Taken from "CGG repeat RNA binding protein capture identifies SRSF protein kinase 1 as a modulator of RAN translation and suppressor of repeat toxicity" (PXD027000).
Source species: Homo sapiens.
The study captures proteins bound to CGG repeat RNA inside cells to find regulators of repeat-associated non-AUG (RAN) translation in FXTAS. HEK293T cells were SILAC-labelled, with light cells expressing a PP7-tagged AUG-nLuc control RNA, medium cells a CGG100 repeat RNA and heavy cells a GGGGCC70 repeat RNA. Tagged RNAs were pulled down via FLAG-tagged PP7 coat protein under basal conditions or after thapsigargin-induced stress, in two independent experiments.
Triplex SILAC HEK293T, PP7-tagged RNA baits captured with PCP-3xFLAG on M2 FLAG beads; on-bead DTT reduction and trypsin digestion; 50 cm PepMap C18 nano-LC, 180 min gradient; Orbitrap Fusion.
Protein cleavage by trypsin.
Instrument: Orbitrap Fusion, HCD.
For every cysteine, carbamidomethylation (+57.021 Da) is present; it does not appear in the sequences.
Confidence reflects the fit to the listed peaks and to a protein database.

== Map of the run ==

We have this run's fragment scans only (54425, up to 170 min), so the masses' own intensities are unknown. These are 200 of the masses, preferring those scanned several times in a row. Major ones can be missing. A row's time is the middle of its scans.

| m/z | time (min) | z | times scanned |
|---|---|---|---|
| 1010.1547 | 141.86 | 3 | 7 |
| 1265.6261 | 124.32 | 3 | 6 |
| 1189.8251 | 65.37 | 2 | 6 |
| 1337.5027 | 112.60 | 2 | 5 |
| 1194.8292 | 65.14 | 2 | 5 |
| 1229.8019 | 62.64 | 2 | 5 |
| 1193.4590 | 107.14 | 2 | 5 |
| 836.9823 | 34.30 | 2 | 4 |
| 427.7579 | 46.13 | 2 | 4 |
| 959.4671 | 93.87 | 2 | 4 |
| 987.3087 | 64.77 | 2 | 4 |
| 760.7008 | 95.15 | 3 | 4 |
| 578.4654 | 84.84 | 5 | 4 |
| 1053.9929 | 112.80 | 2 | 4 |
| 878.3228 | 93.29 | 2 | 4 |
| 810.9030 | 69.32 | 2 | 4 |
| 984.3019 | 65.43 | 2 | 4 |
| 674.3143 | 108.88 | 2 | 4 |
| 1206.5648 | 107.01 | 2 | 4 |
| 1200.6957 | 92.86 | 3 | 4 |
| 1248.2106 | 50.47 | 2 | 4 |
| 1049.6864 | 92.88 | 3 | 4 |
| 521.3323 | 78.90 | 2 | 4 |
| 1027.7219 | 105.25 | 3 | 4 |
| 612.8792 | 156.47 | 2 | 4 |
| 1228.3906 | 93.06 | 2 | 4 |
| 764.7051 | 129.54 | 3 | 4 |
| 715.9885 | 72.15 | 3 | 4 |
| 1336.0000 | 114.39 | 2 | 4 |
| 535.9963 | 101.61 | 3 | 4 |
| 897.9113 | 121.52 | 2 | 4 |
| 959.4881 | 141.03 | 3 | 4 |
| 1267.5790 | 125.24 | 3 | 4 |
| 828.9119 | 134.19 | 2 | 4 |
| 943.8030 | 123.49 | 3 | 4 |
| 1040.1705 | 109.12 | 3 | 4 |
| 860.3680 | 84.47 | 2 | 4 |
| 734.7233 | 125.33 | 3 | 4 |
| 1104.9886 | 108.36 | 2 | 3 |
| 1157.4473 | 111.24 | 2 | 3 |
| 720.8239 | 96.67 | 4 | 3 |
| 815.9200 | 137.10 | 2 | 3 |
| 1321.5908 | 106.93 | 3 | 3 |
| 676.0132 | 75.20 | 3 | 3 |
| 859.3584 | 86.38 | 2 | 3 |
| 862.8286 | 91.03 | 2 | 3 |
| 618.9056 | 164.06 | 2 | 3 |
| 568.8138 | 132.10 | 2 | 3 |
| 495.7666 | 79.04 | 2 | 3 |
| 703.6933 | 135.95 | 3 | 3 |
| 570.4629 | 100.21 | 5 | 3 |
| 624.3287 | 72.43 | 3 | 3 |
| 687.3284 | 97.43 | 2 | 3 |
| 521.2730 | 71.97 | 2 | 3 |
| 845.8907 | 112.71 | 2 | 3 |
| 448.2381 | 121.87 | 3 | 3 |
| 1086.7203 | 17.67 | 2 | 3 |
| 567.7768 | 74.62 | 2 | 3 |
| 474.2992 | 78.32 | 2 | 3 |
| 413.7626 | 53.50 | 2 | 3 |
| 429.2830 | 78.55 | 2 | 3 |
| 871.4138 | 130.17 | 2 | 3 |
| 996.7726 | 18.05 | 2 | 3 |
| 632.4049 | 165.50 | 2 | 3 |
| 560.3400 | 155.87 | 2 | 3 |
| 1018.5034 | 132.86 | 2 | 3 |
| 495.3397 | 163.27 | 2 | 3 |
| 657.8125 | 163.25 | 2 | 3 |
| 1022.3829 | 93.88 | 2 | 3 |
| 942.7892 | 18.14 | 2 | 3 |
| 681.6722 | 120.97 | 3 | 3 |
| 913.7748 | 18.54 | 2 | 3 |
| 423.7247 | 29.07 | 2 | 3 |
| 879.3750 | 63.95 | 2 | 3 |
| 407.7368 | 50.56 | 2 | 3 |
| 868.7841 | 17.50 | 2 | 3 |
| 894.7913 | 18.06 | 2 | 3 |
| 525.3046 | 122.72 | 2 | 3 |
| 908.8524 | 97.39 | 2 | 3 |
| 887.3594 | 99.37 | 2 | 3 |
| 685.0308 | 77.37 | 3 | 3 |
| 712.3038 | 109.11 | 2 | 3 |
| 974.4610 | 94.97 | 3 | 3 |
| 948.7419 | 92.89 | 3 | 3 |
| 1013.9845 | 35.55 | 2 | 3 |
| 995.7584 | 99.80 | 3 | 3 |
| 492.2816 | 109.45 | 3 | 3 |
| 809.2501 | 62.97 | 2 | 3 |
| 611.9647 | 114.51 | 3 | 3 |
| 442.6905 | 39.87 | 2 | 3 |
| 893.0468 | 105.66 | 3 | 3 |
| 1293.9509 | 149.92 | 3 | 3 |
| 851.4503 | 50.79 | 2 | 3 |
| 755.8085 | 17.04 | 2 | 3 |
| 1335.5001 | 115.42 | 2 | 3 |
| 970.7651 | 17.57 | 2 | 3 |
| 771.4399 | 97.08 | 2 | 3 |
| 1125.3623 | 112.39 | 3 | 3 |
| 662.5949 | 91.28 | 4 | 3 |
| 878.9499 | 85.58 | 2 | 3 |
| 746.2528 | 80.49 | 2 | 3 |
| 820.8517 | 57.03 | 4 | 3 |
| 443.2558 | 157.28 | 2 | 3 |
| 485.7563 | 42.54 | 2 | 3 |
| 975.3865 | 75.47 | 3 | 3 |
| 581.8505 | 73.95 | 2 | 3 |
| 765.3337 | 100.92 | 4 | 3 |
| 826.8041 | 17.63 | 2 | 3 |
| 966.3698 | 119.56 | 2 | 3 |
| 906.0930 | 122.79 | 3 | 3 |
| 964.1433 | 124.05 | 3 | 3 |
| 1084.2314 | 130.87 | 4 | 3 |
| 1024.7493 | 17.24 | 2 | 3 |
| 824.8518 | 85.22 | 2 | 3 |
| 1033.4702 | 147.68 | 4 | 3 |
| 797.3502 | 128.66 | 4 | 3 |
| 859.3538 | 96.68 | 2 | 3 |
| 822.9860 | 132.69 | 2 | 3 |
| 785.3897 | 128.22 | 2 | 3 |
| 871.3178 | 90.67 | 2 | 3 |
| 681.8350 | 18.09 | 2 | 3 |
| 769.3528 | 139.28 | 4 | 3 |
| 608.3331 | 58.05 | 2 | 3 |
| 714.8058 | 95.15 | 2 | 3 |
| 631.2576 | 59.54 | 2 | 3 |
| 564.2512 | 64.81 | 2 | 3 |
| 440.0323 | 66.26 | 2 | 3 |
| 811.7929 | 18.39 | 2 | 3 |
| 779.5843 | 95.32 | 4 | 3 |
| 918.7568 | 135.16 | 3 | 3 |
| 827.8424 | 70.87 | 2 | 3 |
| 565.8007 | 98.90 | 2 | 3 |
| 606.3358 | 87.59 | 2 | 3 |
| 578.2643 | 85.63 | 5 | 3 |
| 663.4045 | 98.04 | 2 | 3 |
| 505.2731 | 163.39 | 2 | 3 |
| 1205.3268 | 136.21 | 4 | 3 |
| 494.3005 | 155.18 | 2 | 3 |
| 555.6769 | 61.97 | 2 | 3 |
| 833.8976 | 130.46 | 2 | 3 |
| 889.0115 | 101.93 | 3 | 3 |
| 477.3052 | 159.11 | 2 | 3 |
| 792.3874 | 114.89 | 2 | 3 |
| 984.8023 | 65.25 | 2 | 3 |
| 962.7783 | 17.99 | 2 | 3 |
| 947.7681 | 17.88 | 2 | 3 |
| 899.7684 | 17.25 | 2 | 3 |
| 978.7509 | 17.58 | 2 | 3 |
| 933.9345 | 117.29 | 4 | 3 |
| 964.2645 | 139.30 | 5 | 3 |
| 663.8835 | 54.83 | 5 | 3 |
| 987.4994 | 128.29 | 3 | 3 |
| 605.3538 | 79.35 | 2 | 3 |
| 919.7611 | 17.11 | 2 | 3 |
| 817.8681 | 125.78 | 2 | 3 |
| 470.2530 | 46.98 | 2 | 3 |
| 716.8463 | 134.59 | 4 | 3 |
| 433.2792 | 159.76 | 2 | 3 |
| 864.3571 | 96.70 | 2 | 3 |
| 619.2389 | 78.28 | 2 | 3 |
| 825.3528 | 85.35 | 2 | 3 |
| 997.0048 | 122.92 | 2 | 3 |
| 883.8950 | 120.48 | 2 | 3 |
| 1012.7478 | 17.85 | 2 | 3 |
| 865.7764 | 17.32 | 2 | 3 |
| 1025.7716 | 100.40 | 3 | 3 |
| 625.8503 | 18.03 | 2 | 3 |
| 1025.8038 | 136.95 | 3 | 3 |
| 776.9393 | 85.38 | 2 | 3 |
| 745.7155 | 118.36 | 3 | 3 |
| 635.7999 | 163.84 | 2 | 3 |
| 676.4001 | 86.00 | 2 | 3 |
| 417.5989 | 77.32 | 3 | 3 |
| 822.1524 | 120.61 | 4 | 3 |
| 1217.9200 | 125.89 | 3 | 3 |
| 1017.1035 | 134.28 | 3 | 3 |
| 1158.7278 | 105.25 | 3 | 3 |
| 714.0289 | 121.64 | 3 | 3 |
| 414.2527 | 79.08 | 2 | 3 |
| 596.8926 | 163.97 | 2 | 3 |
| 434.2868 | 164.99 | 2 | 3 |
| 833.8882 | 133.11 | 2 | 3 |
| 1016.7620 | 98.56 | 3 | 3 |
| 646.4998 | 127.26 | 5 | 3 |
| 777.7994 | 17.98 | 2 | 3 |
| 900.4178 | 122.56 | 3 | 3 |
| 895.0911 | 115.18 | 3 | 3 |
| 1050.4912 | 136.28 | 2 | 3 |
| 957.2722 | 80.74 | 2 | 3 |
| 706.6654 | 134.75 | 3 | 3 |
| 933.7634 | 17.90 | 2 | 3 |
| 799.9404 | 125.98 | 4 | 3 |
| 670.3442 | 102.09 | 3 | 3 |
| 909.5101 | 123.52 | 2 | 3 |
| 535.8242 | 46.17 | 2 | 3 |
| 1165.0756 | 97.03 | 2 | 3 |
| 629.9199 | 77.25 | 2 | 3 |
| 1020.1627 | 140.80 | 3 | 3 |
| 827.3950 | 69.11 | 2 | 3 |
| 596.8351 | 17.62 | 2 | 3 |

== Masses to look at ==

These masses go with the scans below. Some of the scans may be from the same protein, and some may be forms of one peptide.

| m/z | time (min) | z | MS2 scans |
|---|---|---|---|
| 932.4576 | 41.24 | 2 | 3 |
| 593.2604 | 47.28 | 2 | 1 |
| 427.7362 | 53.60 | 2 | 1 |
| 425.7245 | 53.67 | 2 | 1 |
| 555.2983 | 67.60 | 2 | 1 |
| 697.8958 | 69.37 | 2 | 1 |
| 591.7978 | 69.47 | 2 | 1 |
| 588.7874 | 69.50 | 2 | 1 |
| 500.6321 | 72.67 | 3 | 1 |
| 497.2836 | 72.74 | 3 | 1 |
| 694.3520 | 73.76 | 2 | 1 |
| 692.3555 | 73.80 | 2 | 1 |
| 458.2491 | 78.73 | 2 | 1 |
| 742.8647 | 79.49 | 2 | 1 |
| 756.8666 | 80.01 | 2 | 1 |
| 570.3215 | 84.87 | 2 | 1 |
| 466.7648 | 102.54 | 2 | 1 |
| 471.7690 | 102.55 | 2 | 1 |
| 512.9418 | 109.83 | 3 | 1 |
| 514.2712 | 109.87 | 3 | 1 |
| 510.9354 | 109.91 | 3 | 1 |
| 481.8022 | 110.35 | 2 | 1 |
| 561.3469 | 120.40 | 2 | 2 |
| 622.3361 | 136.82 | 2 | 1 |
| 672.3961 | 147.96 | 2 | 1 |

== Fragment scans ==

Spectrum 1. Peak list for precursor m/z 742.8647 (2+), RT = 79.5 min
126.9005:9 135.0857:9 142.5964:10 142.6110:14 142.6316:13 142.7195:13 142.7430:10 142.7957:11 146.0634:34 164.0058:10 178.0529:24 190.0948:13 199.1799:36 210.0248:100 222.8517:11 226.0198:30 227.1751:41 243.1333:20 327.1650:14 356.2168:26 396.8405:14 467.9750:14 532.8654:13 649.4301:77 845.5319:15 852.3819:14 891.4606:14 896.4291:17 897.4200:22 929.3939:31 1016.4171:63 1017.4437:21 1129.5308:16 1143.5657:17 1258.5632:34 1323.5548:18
Fragment matches: 929.3939 (y9) | 1016.4171 (y10) | 1129.5308 (y11) | 1258.5632 (y12) | 227.1751 (b2) | 356.2168 (b3) | 199.1799 (a2)
Assignment: ILELSGSSSEDSEK[+4.0251] (70%); else none of these (30%)

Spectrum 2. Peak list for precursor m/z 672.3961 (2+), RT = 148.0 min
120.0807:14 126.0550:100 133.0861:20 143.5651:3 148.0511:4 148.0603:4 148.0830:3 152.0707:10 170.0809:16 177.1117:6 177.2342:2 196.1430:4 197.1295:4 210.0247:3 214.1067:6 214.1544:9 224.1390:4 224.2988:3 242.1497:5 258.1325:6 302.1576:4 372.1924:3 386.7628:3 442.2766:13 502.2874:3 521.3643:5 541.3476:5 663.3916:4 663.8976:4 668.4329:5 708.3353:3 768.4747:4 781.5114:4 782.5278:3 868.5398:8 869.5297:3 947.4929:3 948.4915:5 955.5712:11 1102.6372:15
Fragment matches: 521.3643 (y5) | 668.4329 (y6) | 781.5114 (y7) | 868.5398 (y8) | 955.5712 (y9) | 1102.6372 (y10) | 242.1497 (b2) | 224.1390 (b2-H2O) | 372.1924 (b3-NH3) | 214.1544 (a2) | 663.3916 (parent-H2O²⁺) | 120.0807 (F immonium) | 663.8976 (parent-H2O²⁺ M+1)
Assignment: QLFSSLFSGILK[+4.0251] (99%)

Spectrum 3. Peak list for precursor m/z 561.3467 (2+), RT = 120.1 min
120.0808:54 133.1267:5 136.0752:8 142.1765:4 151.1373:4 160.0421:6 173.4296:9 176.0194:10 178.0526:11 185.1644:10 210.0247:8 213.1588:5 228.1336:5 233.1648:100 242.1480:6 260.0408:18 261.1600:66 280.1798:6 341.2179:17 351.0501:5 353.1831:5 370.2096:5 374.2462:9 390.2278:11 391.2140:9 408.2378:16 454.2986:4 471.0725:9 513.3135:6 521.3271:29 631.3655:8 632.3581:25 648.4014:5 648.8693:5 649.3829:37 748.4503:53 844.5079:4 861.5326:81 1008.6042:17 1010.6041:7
Fragment matches: 151.1373 (y1) | 280.1798 (y2) | 408.2378 (y3) | 521.3271 (y4) | 649.3829 (y5) | 748.4503 (y6) | 861.5326 (y7) | 1008.6042 (y8) | 261.1600 (b2) | 374.2462 (b3) | 133.1267 (y1-H2O) | 390.2278 (y3-H2O) | 391.2140 (y3-NH3) | 631.3655 (y5-H2O) | 632.3581 (y5-NH3) | 844.5079 (y7-NH3) | 233.1648 (a2) | 185.1644 (internal LV-CO) | 213.1588 (internal LV) | 228.1336 (internal VQ) | 242.1480 (internal QL) | 341.2179 (internal LVQ) | 370.2096 (internal QLQ) | 120.0808 (F immonium)
Assignment: LFLVQLQEK[+4.0251] (99%)

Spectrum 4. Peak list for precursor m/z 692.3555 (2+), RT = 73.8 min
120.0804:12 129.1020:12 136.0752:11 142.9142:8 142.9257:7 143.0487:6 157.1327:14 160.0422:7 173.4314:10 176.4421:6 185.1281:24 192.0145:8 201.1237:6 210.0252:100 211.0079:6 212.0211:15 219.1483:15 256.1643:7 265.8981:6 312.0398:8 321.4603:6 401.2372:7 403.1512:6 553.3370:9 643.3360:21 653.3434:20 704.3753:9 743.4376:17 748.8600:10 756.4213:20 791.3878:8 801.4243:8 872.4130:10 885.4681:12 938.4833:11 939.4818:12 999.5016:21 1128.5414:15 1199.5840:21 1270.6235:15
Fragment matches: 401.2372 (y3) | 643.3360 (y5) | 756.4213 (y6) | 885.4681 (y7) | 999.5016 (y8) | 1128.5414 (y9) | 1199.5840 (y10) | 1270.6235 (y11) | 185.1281 (b2) | 256.1643 (b3) | 157.1327 (a2) | 136.0752 (Y immonium)
Assignment: IAAENELNQSYK[+4.0251] (99%)

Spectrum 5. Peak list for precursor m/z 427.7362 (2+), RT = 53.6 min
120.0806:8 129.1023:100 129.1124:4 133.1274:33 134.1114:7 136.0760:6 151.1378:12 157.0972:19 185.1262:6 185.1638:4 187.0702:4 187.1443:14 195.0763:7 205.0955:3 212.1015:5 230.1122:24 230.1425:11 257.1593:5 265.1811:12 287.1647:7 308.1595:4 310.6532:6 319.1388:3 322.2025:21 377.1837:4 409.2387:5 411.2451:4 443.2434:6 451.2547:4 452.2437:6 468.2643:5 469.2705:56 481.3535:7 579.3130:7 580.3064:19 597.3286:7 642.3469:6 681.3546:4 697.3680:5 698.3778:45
Fragment matches: 151.1378 (y1) | 265.1811 (y2) | 322.2025 (y3) | 469.2705 (y4) | 597.3286 (y5) | 698.3778 (y6) | 157.0972 (b2) | 133.1274 (y1-H2O) | 134.1114 (y1-NH3) | 452.2437 (y4-NH3) | 580.3064 (y5-NH3) | 681.3546 (y6-NH3) | 129.1023 (a2) | 205.0955 (internal FG) | 212.1015 (internal TQ-H2O) | 230.1122 (internal TQ) | 319.1388 (internal FGN) | 377.1837 (internal TQF) | 120.0806 (F immonium)
Assignment: GVTQFGNK[+4.0251] (99%)

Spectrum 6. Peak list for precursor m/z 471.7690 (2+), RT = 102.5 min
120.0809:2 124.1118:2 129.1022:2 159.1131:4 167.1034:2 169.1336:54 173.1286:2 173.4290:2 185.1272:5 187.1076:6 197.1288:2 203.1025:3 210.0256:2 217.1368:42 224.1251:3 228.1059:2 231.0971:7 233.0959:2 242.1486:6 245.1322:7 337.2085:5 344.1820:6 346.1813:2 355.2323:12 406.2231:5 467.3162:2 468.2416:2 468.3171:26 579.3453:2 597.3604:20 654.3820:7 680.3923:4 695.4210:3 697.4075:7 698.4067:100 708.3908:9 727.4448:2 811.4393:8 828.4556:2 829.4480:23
Fragment matches: 185.1272 (y1) | 242.1486 (y2) | 355.2323 (y3) | 468.3171 (y4) | 597.3604 (y5) | 698.4067 (y6) | 829.4480 (y7) | 245.1322 (b2) | 346.1813 (b3) | 579.3453 (y5-H2O) | 680.3923 (y6-H2O) | 811.4393 (y7-H2O) | 406.2231 (y7-H2O²⁺) | 217.1368 (a2) | 203.1025 (internal TE-CO) | 231.0971 (internal TE) | 233.0959 (internal MT) | 344.1820 (internal TEI)
Assignment: LMTEILGR[+10.0083] (99%)

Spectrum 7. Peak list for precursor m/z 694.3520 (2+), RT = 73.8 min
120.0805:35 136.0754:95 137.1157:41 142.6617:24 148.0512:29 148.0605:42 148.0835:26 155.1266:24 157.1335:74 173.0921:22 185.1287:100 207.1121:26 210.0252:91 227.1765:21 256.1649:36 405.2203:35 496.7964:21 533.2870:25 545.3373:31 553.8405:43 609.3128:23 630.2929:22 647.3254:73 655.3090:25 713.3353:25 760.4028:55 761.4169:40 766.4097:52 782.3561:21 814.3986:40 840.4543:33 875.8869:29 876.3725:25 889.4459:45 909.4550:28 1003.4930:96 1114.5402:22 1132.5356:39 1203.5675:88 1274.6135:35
Against scan 4, this peptide measures about 3.99 Da heavier. Recurring here: that scan's b2 and b3. Shifted by that mass: scan 4's y3 to 405.2203, y5 to 647.3254, y6 to 760.4028, y7 to 889.4459, y8 to 1003.4930.
Fragment matches: 155.1266 (y1) | 405.2203 (y3) | 533.2870 (y4) | 647.3254 (y5) | 760.4028 (y6) | 889.4459 (y7) | 1003.4930 (y8) | 1132.5356 (y9) | 1203.5675 (y10) | 1274.6135 (y11) | 185.1287 (b2) | 256.1649 (b3) | 137.1157 (y1-H2O) | 630.2929 (y5-NH3) | 1114.5402 (y9-H2O) | 157.1335 (a2) | 136.0754 (Y immonium)
Assignment: IAAENELNQSYK[+8.0142] (99%)

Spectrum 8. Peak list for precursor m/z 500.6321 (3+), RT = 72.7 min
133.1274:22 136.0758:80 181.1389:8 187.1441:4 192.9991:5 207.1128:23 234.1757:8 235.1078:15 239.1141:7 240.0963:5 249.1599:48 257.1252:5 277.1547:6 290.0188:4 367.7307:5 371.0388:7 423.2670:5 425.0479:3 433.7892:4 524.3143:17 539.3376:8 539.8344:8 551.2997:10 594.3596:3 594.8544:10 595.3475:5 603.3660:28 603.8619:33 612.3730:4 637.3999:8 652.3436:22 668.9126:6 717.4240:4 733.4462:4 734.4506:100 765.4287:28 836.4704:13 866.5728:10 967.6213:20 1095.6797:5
Fragment matches: 181.1389 (y1) | 423.2670 (y3) | 524.3143 (y4) | 637.3999 (y5) | 734.4506 (y6) | 367.7307 (y6²⁺) | 866.5728 (y7) | 433.7892 (y7²⁺) | 967.6213 (y8) | 1095.6797 (y9) | 612.3730 (y10²⁺) | 668.9126 (y11²⁺) | 277.1547 (b2) | 717.4240 (y6-NH3) | 539.3376 (y9-H2O²⁺) | 539.8344 (y9-NH3²⁺) | 603.3660 (y10-H2O²⁺) | 603.8619 (y10-NH3²⁺) | 249.1599 (a2) | 234.1757 (internal TK[+4.0251]) | 257.1252 (internal QQ) | 136.0758 (Y immonium)
Assignment: YIQQTK[+4.0251]PLTLER[+6.0201] (99%)

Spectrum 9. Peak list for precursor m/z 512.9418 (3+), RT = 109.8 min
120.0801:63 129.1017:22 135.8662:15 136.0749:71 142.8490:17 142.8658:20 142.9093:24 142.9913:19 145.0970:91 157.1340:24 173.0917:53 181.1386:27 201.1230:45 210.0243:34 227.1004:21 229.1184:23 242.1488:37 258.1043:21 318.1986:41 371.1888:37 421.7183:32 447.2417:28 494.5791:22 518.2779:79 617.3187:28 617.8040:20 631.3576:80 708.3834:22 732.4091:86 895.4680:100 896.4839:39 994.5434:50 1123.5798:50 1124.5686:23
Fragment matches: 181.1386 (y1) | 318.1986 (y2) | 447.2417 (y3) | 518.2779 (y4) | 631.3576 (y5) | 732.4091 (y6) | 895.4680 (y7) | 994.5434 (y8) | 1123.5798 (y9) | 173.0917 (b2) | 617.3187 (y10-H2O²⁺) | 617.8040 (y10-NH3²⁺) | 145.0970 (a2) | 201.1230 (internal EV-CO) | 229.1184 (internal EV) | 242.1488 (internal LQ) | 371.1888 (internal LQE) | 136.0749 (Y immonium)
Assignment: TALQEVYTLAEHR[+6.0201] (99%)

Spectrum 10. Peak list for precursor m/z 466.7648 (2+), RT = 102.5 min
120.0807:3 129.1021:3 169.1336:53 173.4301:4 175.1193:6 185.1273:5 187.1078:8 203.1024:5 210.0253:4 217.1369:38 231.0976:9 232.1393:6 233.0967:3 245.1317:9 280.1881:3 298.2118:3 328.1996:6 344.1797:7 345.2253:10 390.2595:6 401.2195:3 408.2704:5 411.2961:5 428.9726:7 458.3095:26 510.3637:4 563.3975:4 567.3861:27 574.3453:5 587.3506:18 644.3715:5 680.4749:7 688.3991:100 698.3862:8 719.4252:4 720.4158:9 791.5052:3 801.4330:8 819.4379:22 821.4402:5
Compared with scan 6, this peptide measures about 10.01 Da lighter. The peaks in common include that scan's b2. Moved by the same mass: scan 6's y1 to 175.1193, y2 to 232.1393, y3 to 345.2253, y4 to 458.3095, y5 to 587.3506.
Fragment matches: 175.1193 (y1) | 232.1393 (y2) | 345.2253 (y3) | 458.3095 (y4) | 587.3506 (y5) | 688.3991 (y6) | 819.4379 (y7) | 245.1317 (b2) | 328.1996 (y3-NH3) | 801.4330 (y7-H2O) | 401.2195 (y7-H2O²⁺) | 217.1369 (a2) | 203.1024 (internal TE-CO) | 231.0976 (internal TE) | 233.0967 (internal MT) | 344.1797 (internal TEI)
Assignment: LMTEILGR (99%)

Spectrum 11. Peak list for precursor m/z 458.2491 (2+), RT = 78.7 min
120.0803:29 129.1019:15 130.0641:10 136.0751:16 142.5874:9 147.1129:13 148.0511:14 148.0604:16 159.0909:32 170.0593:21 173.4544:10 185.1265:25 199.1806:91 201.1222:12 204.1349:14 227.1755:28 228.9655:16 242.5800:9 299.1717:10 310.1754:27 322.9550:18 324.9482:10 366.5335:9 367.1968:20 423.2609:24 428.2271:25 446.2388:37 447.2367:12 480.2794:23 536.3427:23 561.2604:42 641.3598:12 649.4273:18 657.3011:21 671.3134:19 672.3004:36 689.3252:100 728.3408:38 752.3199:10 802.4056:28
Fragment matches: 185.1265 (y1) | 299.1717 (y2) | 446.2388 (y3) | 561.2604 (y4) | 689.3252 (y5) | 802.4056 (y6) | 227.1755 (b2) | 428.2271 (y3-H2O) | 671.3134 (y5-H2O) | 672.3004 (y5-NH3) | 199.1806 (a2) | 120.0803 (F immonium)
Assignment: LLQDFNR[+10.0083] (99%)

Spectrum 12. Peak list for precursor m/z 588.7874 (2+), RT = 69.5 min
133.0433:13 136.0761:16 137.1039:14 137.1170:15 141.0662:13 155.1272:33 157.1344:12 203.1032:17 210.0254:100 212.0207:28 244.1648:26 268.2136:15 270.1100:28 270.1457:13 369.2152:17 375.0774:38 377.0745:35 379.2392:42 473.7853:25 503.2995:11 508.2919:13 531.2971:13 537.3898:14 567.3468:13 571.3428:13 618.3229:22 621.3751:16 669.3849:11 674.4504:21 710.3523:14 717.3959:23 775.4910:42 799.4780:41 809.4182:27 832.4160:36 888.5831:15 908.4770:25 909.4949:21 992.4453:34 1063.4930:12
Fragment matches: 503.2995 (y4) | 618.3229 (y5) | 717.3959 (y6) | 832.4160 (y7) | 992.4453 (y8) | 1063.4930 (y9) | 157.1344 (a2) | 133.0433 (C(cam) immonium)
Assignment: LACDVDQVTR (99%)

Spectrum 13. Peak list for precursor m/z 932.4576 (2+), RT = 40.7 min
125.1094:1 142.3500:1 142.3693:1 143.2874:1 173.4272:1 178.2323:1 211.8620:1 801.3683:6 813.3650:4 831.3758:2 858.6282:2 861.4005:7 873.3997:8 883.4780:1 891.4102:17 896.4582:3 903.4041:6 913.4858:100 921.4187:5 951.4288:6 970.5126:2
Fragment matches: -
Assignment: unidentified

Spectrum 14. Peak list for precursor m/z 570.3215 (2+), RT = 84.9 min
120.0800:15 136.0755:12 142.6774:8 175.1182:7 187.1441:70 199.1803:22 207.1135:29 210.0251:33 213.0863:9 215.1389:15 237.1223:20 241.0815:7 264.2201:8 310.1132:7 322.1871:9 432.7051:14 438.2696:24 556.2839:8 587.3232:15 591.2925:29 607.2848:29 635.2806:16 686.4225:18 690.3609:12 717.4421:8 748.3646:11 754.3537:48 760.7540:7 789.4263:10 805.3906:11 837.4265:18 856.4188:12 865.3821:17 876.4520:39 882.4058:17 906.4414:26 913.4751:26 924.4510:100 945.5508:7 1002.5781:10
Fragment matches: 264.2201 (y2) | 717.4421 (y6) | 945.5508 (y8) | 1002.5781 (y9) | 310.1132 (b3) | 635.2806 (b6) | 748.3646 (b7) | 607.2848 (a6)
Assignment: HGDLPDIQIK[+4.0251] (90%)

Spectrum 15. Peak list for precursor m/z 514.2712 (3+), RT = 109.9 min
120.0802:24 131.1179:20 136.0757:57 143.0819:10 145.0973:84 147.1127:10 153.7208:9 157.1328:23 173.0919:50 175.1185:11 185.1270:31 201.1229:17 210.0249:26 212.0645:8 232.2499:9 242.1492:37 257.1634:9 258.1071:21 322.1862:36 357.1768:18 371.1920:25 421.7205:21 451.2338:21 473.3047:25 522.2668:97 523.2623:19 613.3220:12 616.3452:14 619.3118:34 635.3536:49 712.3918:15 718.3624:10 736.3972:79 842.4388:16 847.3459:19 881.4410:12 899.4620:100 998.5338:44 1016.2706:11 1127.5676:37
Relative to scan 9, this peptide measures about 3.99 Da heavier. Shared peaks include scan 9's b2. Shifted by that mass: scan 9's y1 to 185.1270, y2 to 322.1862, y3 to 451.2338, y4 to 522.2668, y5 to 635.3536.
Fragment matches: 185.1270 (y1) | 322.1862 (y2) | 451.2338 (y3) | 522.2668 (y4) | 635.3536 (y5) | 736.3972 (y6) | 899.4620 (y7) | 998.5338 (y8) | 1127.5676 (y9) | 173.0919 (b2) | 881.4410 (y7-H2O) | 619.3118 (y10-H2O²⁺) | 145.0973 (a2) | 242.1492 (internal LQ) | 258.1071 (internal QE) | 357.1768 (internal QEV) | 371.1920 (internal LQE) | 136.0757 (Y immonium)
Assignment: TALQEVYTLAEHR[+10.0083] (99%)

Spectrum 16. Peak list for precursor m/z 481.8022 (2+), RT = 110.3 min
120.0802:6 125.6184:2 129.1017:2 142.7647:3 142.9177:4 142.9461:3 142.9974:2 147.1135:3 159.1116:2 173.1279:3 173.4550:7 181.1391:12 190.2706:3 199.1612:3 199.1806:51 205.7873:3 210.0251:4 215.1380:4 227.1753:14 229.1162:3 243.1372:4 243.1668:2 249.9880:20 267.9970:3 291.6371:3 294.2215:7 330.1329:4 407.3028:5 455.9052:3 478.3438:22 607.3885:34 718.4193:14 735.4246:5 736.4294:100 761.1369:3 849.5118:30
Fragment matches: 181.1391 (y1) | 294.2215 (y2) | 407.3028 (y3) | 478.3438 (y4) | 607.3885 (y5) | 736.4294 (y6) | 849.5118 (y7) | 227.1753 (b2) | 718.4193 (y6-H2O) | 199.1806 (a2)
Assignment: LLEEALLR[+6.0201] (99%)

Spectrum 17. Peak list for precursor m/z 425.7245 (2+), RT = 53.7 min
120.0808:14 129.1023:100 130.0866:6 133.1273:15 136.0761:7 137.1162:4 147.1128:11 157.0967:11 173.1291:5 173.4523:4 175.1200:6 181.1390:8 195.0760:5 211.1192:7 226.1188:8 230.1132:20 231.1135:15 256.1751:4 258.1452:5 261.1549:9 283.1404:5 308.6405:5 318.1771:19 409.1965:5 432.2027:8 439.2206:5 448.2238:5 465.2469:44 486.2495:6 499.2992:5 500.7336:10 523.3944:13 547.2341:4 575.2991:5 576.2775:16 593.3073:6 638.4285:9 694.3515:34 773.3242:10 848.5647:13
Against scan 5, the neutral mass is about 4.02 Da lighter. Recurring here: that scan's b2. Shifted by that mass: scan 5's y1 to 147.1128, y2 to 261.1549, y3 to 318.1771, y4 to 465.2469, y5 to 593.3073.
Fragment matches: 147.1128 (y1) | 261.1549 (y2) | 318.1771 (y3) | 465.2469 (y4) | 593.3073 (y5) | 694.3515 (y6) | 157.0967 (b2) | 258.1452 (b3) | 130.0866 (y1-NH3) | 448.2238 (y4-NH3) | 576.2775 (y5-NH3) | 129.1023 (a2) | 230.1132 (internal TQ) | 120.0808 (F immonium)
Assignment: GVTQFGNK (99%)

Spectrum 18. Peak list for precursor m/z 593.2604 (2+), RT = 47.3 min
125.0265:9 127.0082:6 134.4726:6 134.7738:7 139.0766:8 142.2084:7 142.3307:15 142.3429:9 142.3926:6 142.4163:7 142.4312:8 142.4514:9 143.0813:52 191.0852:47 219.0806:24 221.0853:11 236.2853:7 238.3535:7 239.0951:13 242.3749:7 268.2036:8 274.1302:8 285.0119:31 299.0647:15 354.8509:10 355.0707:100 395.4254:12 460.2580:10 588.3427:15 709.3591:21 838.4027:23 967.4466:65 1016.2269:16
Fragment matches: 709.3591 (y6) | 838.4027 (y7) | 967.4466 (y8) | 219.0806 (b2) | 191.0852 (a2)
Assignment: SMEEDPQTSR[+6.0201] (70%); else none of these (30%)

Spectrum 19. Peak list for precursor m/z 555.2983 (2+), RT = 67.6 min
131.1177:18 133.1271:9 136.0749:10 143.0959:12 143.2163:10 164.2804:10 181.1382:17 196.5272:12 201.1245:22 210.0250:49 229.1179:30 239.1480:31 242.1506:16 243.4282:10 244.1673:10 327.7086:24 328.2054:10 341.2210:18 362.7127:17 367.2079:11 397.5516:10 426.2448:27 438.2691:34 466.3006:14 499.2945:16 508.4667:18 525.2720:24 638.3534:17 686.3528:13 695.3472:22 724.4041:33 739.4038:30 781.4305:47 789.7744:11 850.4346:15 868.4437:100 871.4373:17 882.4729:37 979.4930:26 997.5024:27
Fragment matches: 181.1382 (y1) | 367.2079 (y3) | 525.2720 (y5) | 638.3534 (y6) | 739.4038 (y7) | 868.4437 (y8) | 242.1506 (b2) | 850.4346 (y8-H2O) | 979.4930 (y9-NH3)
Assignment: LQETLSAADR[+6.0201] (99%)

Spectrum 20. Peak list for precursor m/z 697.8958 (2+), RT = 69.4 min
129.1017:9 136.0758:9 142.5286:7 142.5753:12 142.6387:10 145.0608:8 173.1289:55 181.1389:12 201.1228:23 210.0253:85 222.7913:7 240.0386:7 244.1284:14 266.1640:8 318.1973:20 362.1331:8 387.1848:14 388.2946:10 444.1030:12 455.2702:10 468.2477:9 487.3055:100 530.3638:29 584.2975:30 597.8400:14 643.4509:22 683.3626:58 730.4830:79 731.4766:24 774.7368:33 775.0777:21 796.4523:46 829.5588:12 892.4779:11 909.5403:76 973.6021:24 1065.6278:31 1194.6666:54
Fragment matches: 181.1389 (y1) | 318.1973 (y2) | 584.2975 (y4) | 683.3626 (y5) | 796.4523 (y6) | 909.5403 (y7) | 455.2702 (y7²⁺) | 1065.6278 (y9) | 1194.6666 (y10) | 597.8400 (y10²⁺) | 201.1228 (b2) | 387.1848 (b4) | 468.2477 (b5-H2O) | 173.1289 (a2)
Assignment: TVEGVLIVHEHR[+6.0201] (99%)

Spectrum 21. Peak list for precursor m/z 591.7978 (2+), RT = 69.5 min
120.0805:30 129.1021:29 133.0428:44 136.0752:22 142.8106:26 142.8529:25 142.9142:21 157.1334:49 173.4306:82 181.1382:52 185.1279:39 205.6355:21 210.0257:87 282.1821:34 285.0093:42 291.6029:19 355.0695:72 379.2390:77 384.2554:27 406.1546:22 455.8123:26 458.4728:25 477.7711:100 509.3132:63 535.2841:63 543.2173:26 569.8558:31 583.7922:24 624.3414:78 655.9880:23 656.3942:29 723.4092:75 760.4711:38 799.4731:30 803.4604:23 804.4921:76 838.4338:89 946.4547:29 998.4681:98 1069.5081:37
Compared with scan 12, this peptide measures about 6.02 Da heavier. Moved by the same mass: scan 12's y4 to 509.3132, y5 to 624.3414, y6 to 723.4092, y7 to 838.4338, y8 to 998.4681.
Fragment matches: 181.1382 (y1) | 282.1821 (y2) | 509.3132 (y4) | 624.3414 (y5) | 723.4092 (y6) | 838.4338 (y7) | 998.4681 (y8) | 1069.5081 (y9) | 185.1279 (b2) | 157.1334 (a2) | 133.0428 (C(cam) immonium)
Assignment: LACDVDQVTR[+6.0201] (99%)

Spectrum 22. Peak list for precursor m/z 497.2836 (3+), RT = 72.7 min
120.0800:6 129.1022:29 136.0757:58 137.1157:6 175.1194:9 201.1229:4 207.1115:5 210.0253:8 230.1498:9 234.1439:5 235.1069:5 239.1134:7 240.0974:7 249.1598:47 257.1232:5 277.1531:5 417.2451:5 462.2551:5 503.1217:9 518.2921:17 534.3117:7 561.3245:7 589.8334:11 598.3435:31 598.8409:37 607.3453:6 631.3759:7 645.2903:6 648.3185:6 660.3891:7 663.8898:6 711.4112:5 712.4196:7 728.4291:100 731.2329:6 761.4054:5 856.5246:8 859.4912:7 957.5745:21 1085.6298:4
Compared with scan 8, this peptide measures about 10.05 Da lighter. Shared peaks include that scan's b2. Shifted by that mass, divided by the ion's charge: that scan's y7 to 856.5246, y8 to 957.5745, y9 to 1085.6298, y10²⁺ to 607.3453, y11²⁺ to 663.8898.
Fragment matches: 175.1194 (y1) | 417.2451 (y3) | 518.2921 (y4) | 631.3759 (y5) | 728.4291 (y6) | 856.5246 (y7) | 957.5745 (y8) | 1085.6298 (y9) | 607.3453 (y10²⁺) | 663.8898 (y11²⁺) | 277.1531 (b2) | 534.3117 (y9-H2O²⁺) | 598.3435 (y10-H2O²⁺) | 249.1598 (a2) | 230.1498 (internal TK) | 257.1232 (internal QQ) | 136.0757 (Y immonium) | 598.8409 (y10-H2O²⁺ M+1)
Assignment: YIQQTKPLTLER (99%)

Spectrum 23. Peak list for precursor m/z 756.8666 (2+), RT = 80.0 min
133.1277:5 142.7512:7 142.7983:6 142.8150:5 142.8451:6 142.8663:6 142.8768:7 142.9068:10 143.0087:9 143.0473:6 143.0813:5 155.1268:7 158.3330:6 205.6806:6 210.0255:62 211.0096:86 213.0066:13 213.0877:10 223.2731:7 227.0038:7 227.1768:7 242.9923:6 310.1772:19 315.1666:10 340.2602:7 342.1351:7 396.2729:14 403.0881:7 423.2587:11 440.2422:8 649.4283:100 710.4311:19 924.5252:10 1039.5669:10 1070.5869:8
Fragment matches: 155.1268 (y1) | 396.2729 (y3) | 710.4311 (y6) | 924.5252 (y8) | 1039.5669 (y9) | 213.0877 (b2-H2O) | 342.1351 (b3-H2O)
Assignment: ETENDDVTNVIQK[+8.0142] (90%)

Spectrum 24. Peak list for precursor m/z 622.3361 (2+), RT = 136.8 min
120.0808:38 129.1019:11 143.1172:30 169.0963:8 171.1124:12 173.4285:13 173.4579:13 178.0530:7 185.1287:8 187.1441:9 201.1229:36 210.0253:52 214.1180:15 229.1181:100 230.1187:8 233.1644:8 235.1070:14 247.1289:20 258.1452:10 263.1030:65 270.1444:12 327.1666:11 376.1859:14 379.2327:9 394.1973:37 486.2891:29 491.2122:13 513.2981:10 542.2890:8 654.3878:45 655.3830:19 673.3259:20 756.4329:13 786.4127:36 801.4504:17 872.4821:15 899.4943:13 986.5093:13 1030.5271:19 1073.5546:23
Fragment matches: 513.2981 (y4) | 673.3259 (y5) | 786.4127 (y6) | 899.4943 (y7) | 986.5093 (y8) | 1073.5546 (y9) | 171.1124 (b2) | 258.1452 (b3) | 327.1666 (b4-H2O) | 143.1172 (a2) | 120.0808 (F immonium)
Assignment: GLSSLLCNFTK[+4.0251] (99%)

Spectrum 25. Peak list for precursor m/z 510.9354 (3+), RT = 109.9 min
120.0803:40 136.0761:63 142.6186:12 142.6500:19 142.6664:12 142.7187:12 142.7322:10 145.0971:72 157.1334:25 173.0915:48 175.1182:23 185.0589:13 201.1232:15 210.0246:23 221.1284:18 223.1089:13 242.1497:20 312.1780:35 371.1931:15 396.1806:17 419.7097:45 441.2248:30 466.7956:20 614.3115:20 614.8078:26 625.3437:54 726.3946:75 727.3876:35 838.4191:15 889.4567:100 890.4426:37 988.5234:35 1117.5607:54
Relative to scan 9, this peptide measures about 6.02 Da lighter. The peaks in common include scan 9's b2. Moved by the same mass: that scan's y1 to 175.1182, y2 to 312.1780, y3 to 441.2248, y5 to 625.3437, y6 to 726.3946.
Fragment matches: 175.1182 (y1) | 312.1780 (y2) | 441.2248 (y3) | 625.3437 (y5) | 726.3946 (y6) | 889.4567 (y7) | 988.5234 (y8) | 1117.5607 (y9) | 173.0915 (b2) | 614.3115 (y10-H2O²⁺) | 614.8078 (y10-NH3²⁺) | 145.0971 (a2) | 242.1497 (internal LQ) | 371.1931 (internal LQE) | 136.0761 (Y immonium)
Assignment: TALQEVYTLAEHR (99%)

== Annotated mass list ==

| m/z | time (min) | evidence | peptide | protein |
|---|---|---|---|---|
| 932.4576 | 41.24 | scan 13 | not assigned | - |
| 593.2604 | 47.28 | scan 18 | SMEEDPQTSR[+6.0201] (uncertain) | PRKDC, if the peptide is right |
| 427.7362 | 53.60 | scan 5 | GVTQFGNK[+4.0251] | NUDT21 |
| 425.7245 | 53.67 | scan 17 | GVTQFGNK | NUDT21 |
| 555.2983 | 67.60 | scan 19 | LQETLSAADR[+6.0201] | PRKDC |
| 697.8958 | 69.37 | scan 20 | TVEGVLIVHEHR[+6.0201] | NUDT21 |
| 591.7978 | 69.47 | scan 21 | LACDVDQVTR[+6.0201] | PRKDC |
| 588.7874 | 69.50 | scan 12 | LACDVDQVTR | PRKDC |
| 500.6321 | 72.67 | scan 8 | YIQQTK[+4.0251]PLTLER[+6.0201] | NUDT21 |
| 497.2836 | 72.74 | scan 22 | YIQQTKPLTLER | NUDT21 |
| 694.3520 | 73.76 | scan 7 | IAAENELNQSYK[+8.0142] | IPO8 |
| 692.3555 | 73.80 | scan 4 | IAAENELNQSYK[+4.0251] | IPO8 |
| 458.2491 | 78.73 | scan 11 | LLQDFNR[+10.0083] | PRKDC |
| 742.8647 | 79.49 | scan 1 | ILELSGSSSEDSEK[+4.0251] (uncertain) | PRKDC, if the peptide is right |
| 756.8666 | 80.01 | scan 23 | ETENDDVTNVIQK[+8.0142] | IPO8 |
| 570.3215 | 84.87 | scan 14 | HGDLPDIQIK[+4.0251] | PRKDC |
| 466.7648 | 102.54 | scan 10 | LMTEILGR | NUDT21 |
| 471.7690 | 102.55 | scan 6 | LMTEILGR[+10.0083] | NUDT21 |
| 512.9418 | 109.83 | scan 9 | TALQEVYTLAEHR[+6.0201] | IPO8 |
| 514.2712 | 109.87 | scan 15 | TALQEVYTLAEHR[+10.0083] | IPO8 |
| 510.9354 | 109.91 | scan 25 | TALQEVYTLAEHR | IPO8 |
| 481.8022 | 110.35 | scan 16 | LLEEALLR[+6.0201] | PRKDC (or a close relative) |
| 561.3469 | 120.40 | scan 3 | LFLVQLQEK[+4.0251] | NUDT21 |
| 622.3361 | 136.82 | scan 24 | GLSSLLCNFTK[+4.0251] | PRKDC |
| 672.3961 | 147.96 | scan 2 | QLFSSLFSGILK[+4.0251] | PRKDC |

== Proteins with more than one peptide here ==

- Scans 2, 11, 12, 14, 16, 19, 21 and 24: 7 peptides of DNA-dependent protein kinase catalytic subunit (PRKDC, P78527). These scans cover residues 15-24, 226-236, 972-981, 2777-2786, 2807-2818, 2836-2842 and 2892-2899 of its 4128 residues. 1 of the peptides could also come from a close relative. Scans 1 and 18 may belong here too.
- Scans 3, 5, 6, 8, 10, 17, 20 and 22: 5 peptides of Cleavage and polyadenylation specificity factor subunit 5 (NUDT21, O43809). These scans cover residues 16-35, 79-90, 124-131 and 174-182 of its 227 residues.
- Scans 4, 7, 9, 15, 23 and 25: 3 peptides of Importin-8 (IPO8, O15397). These scans cover residues 20-31, 553-565 and 989-1001 of its 1037 residues.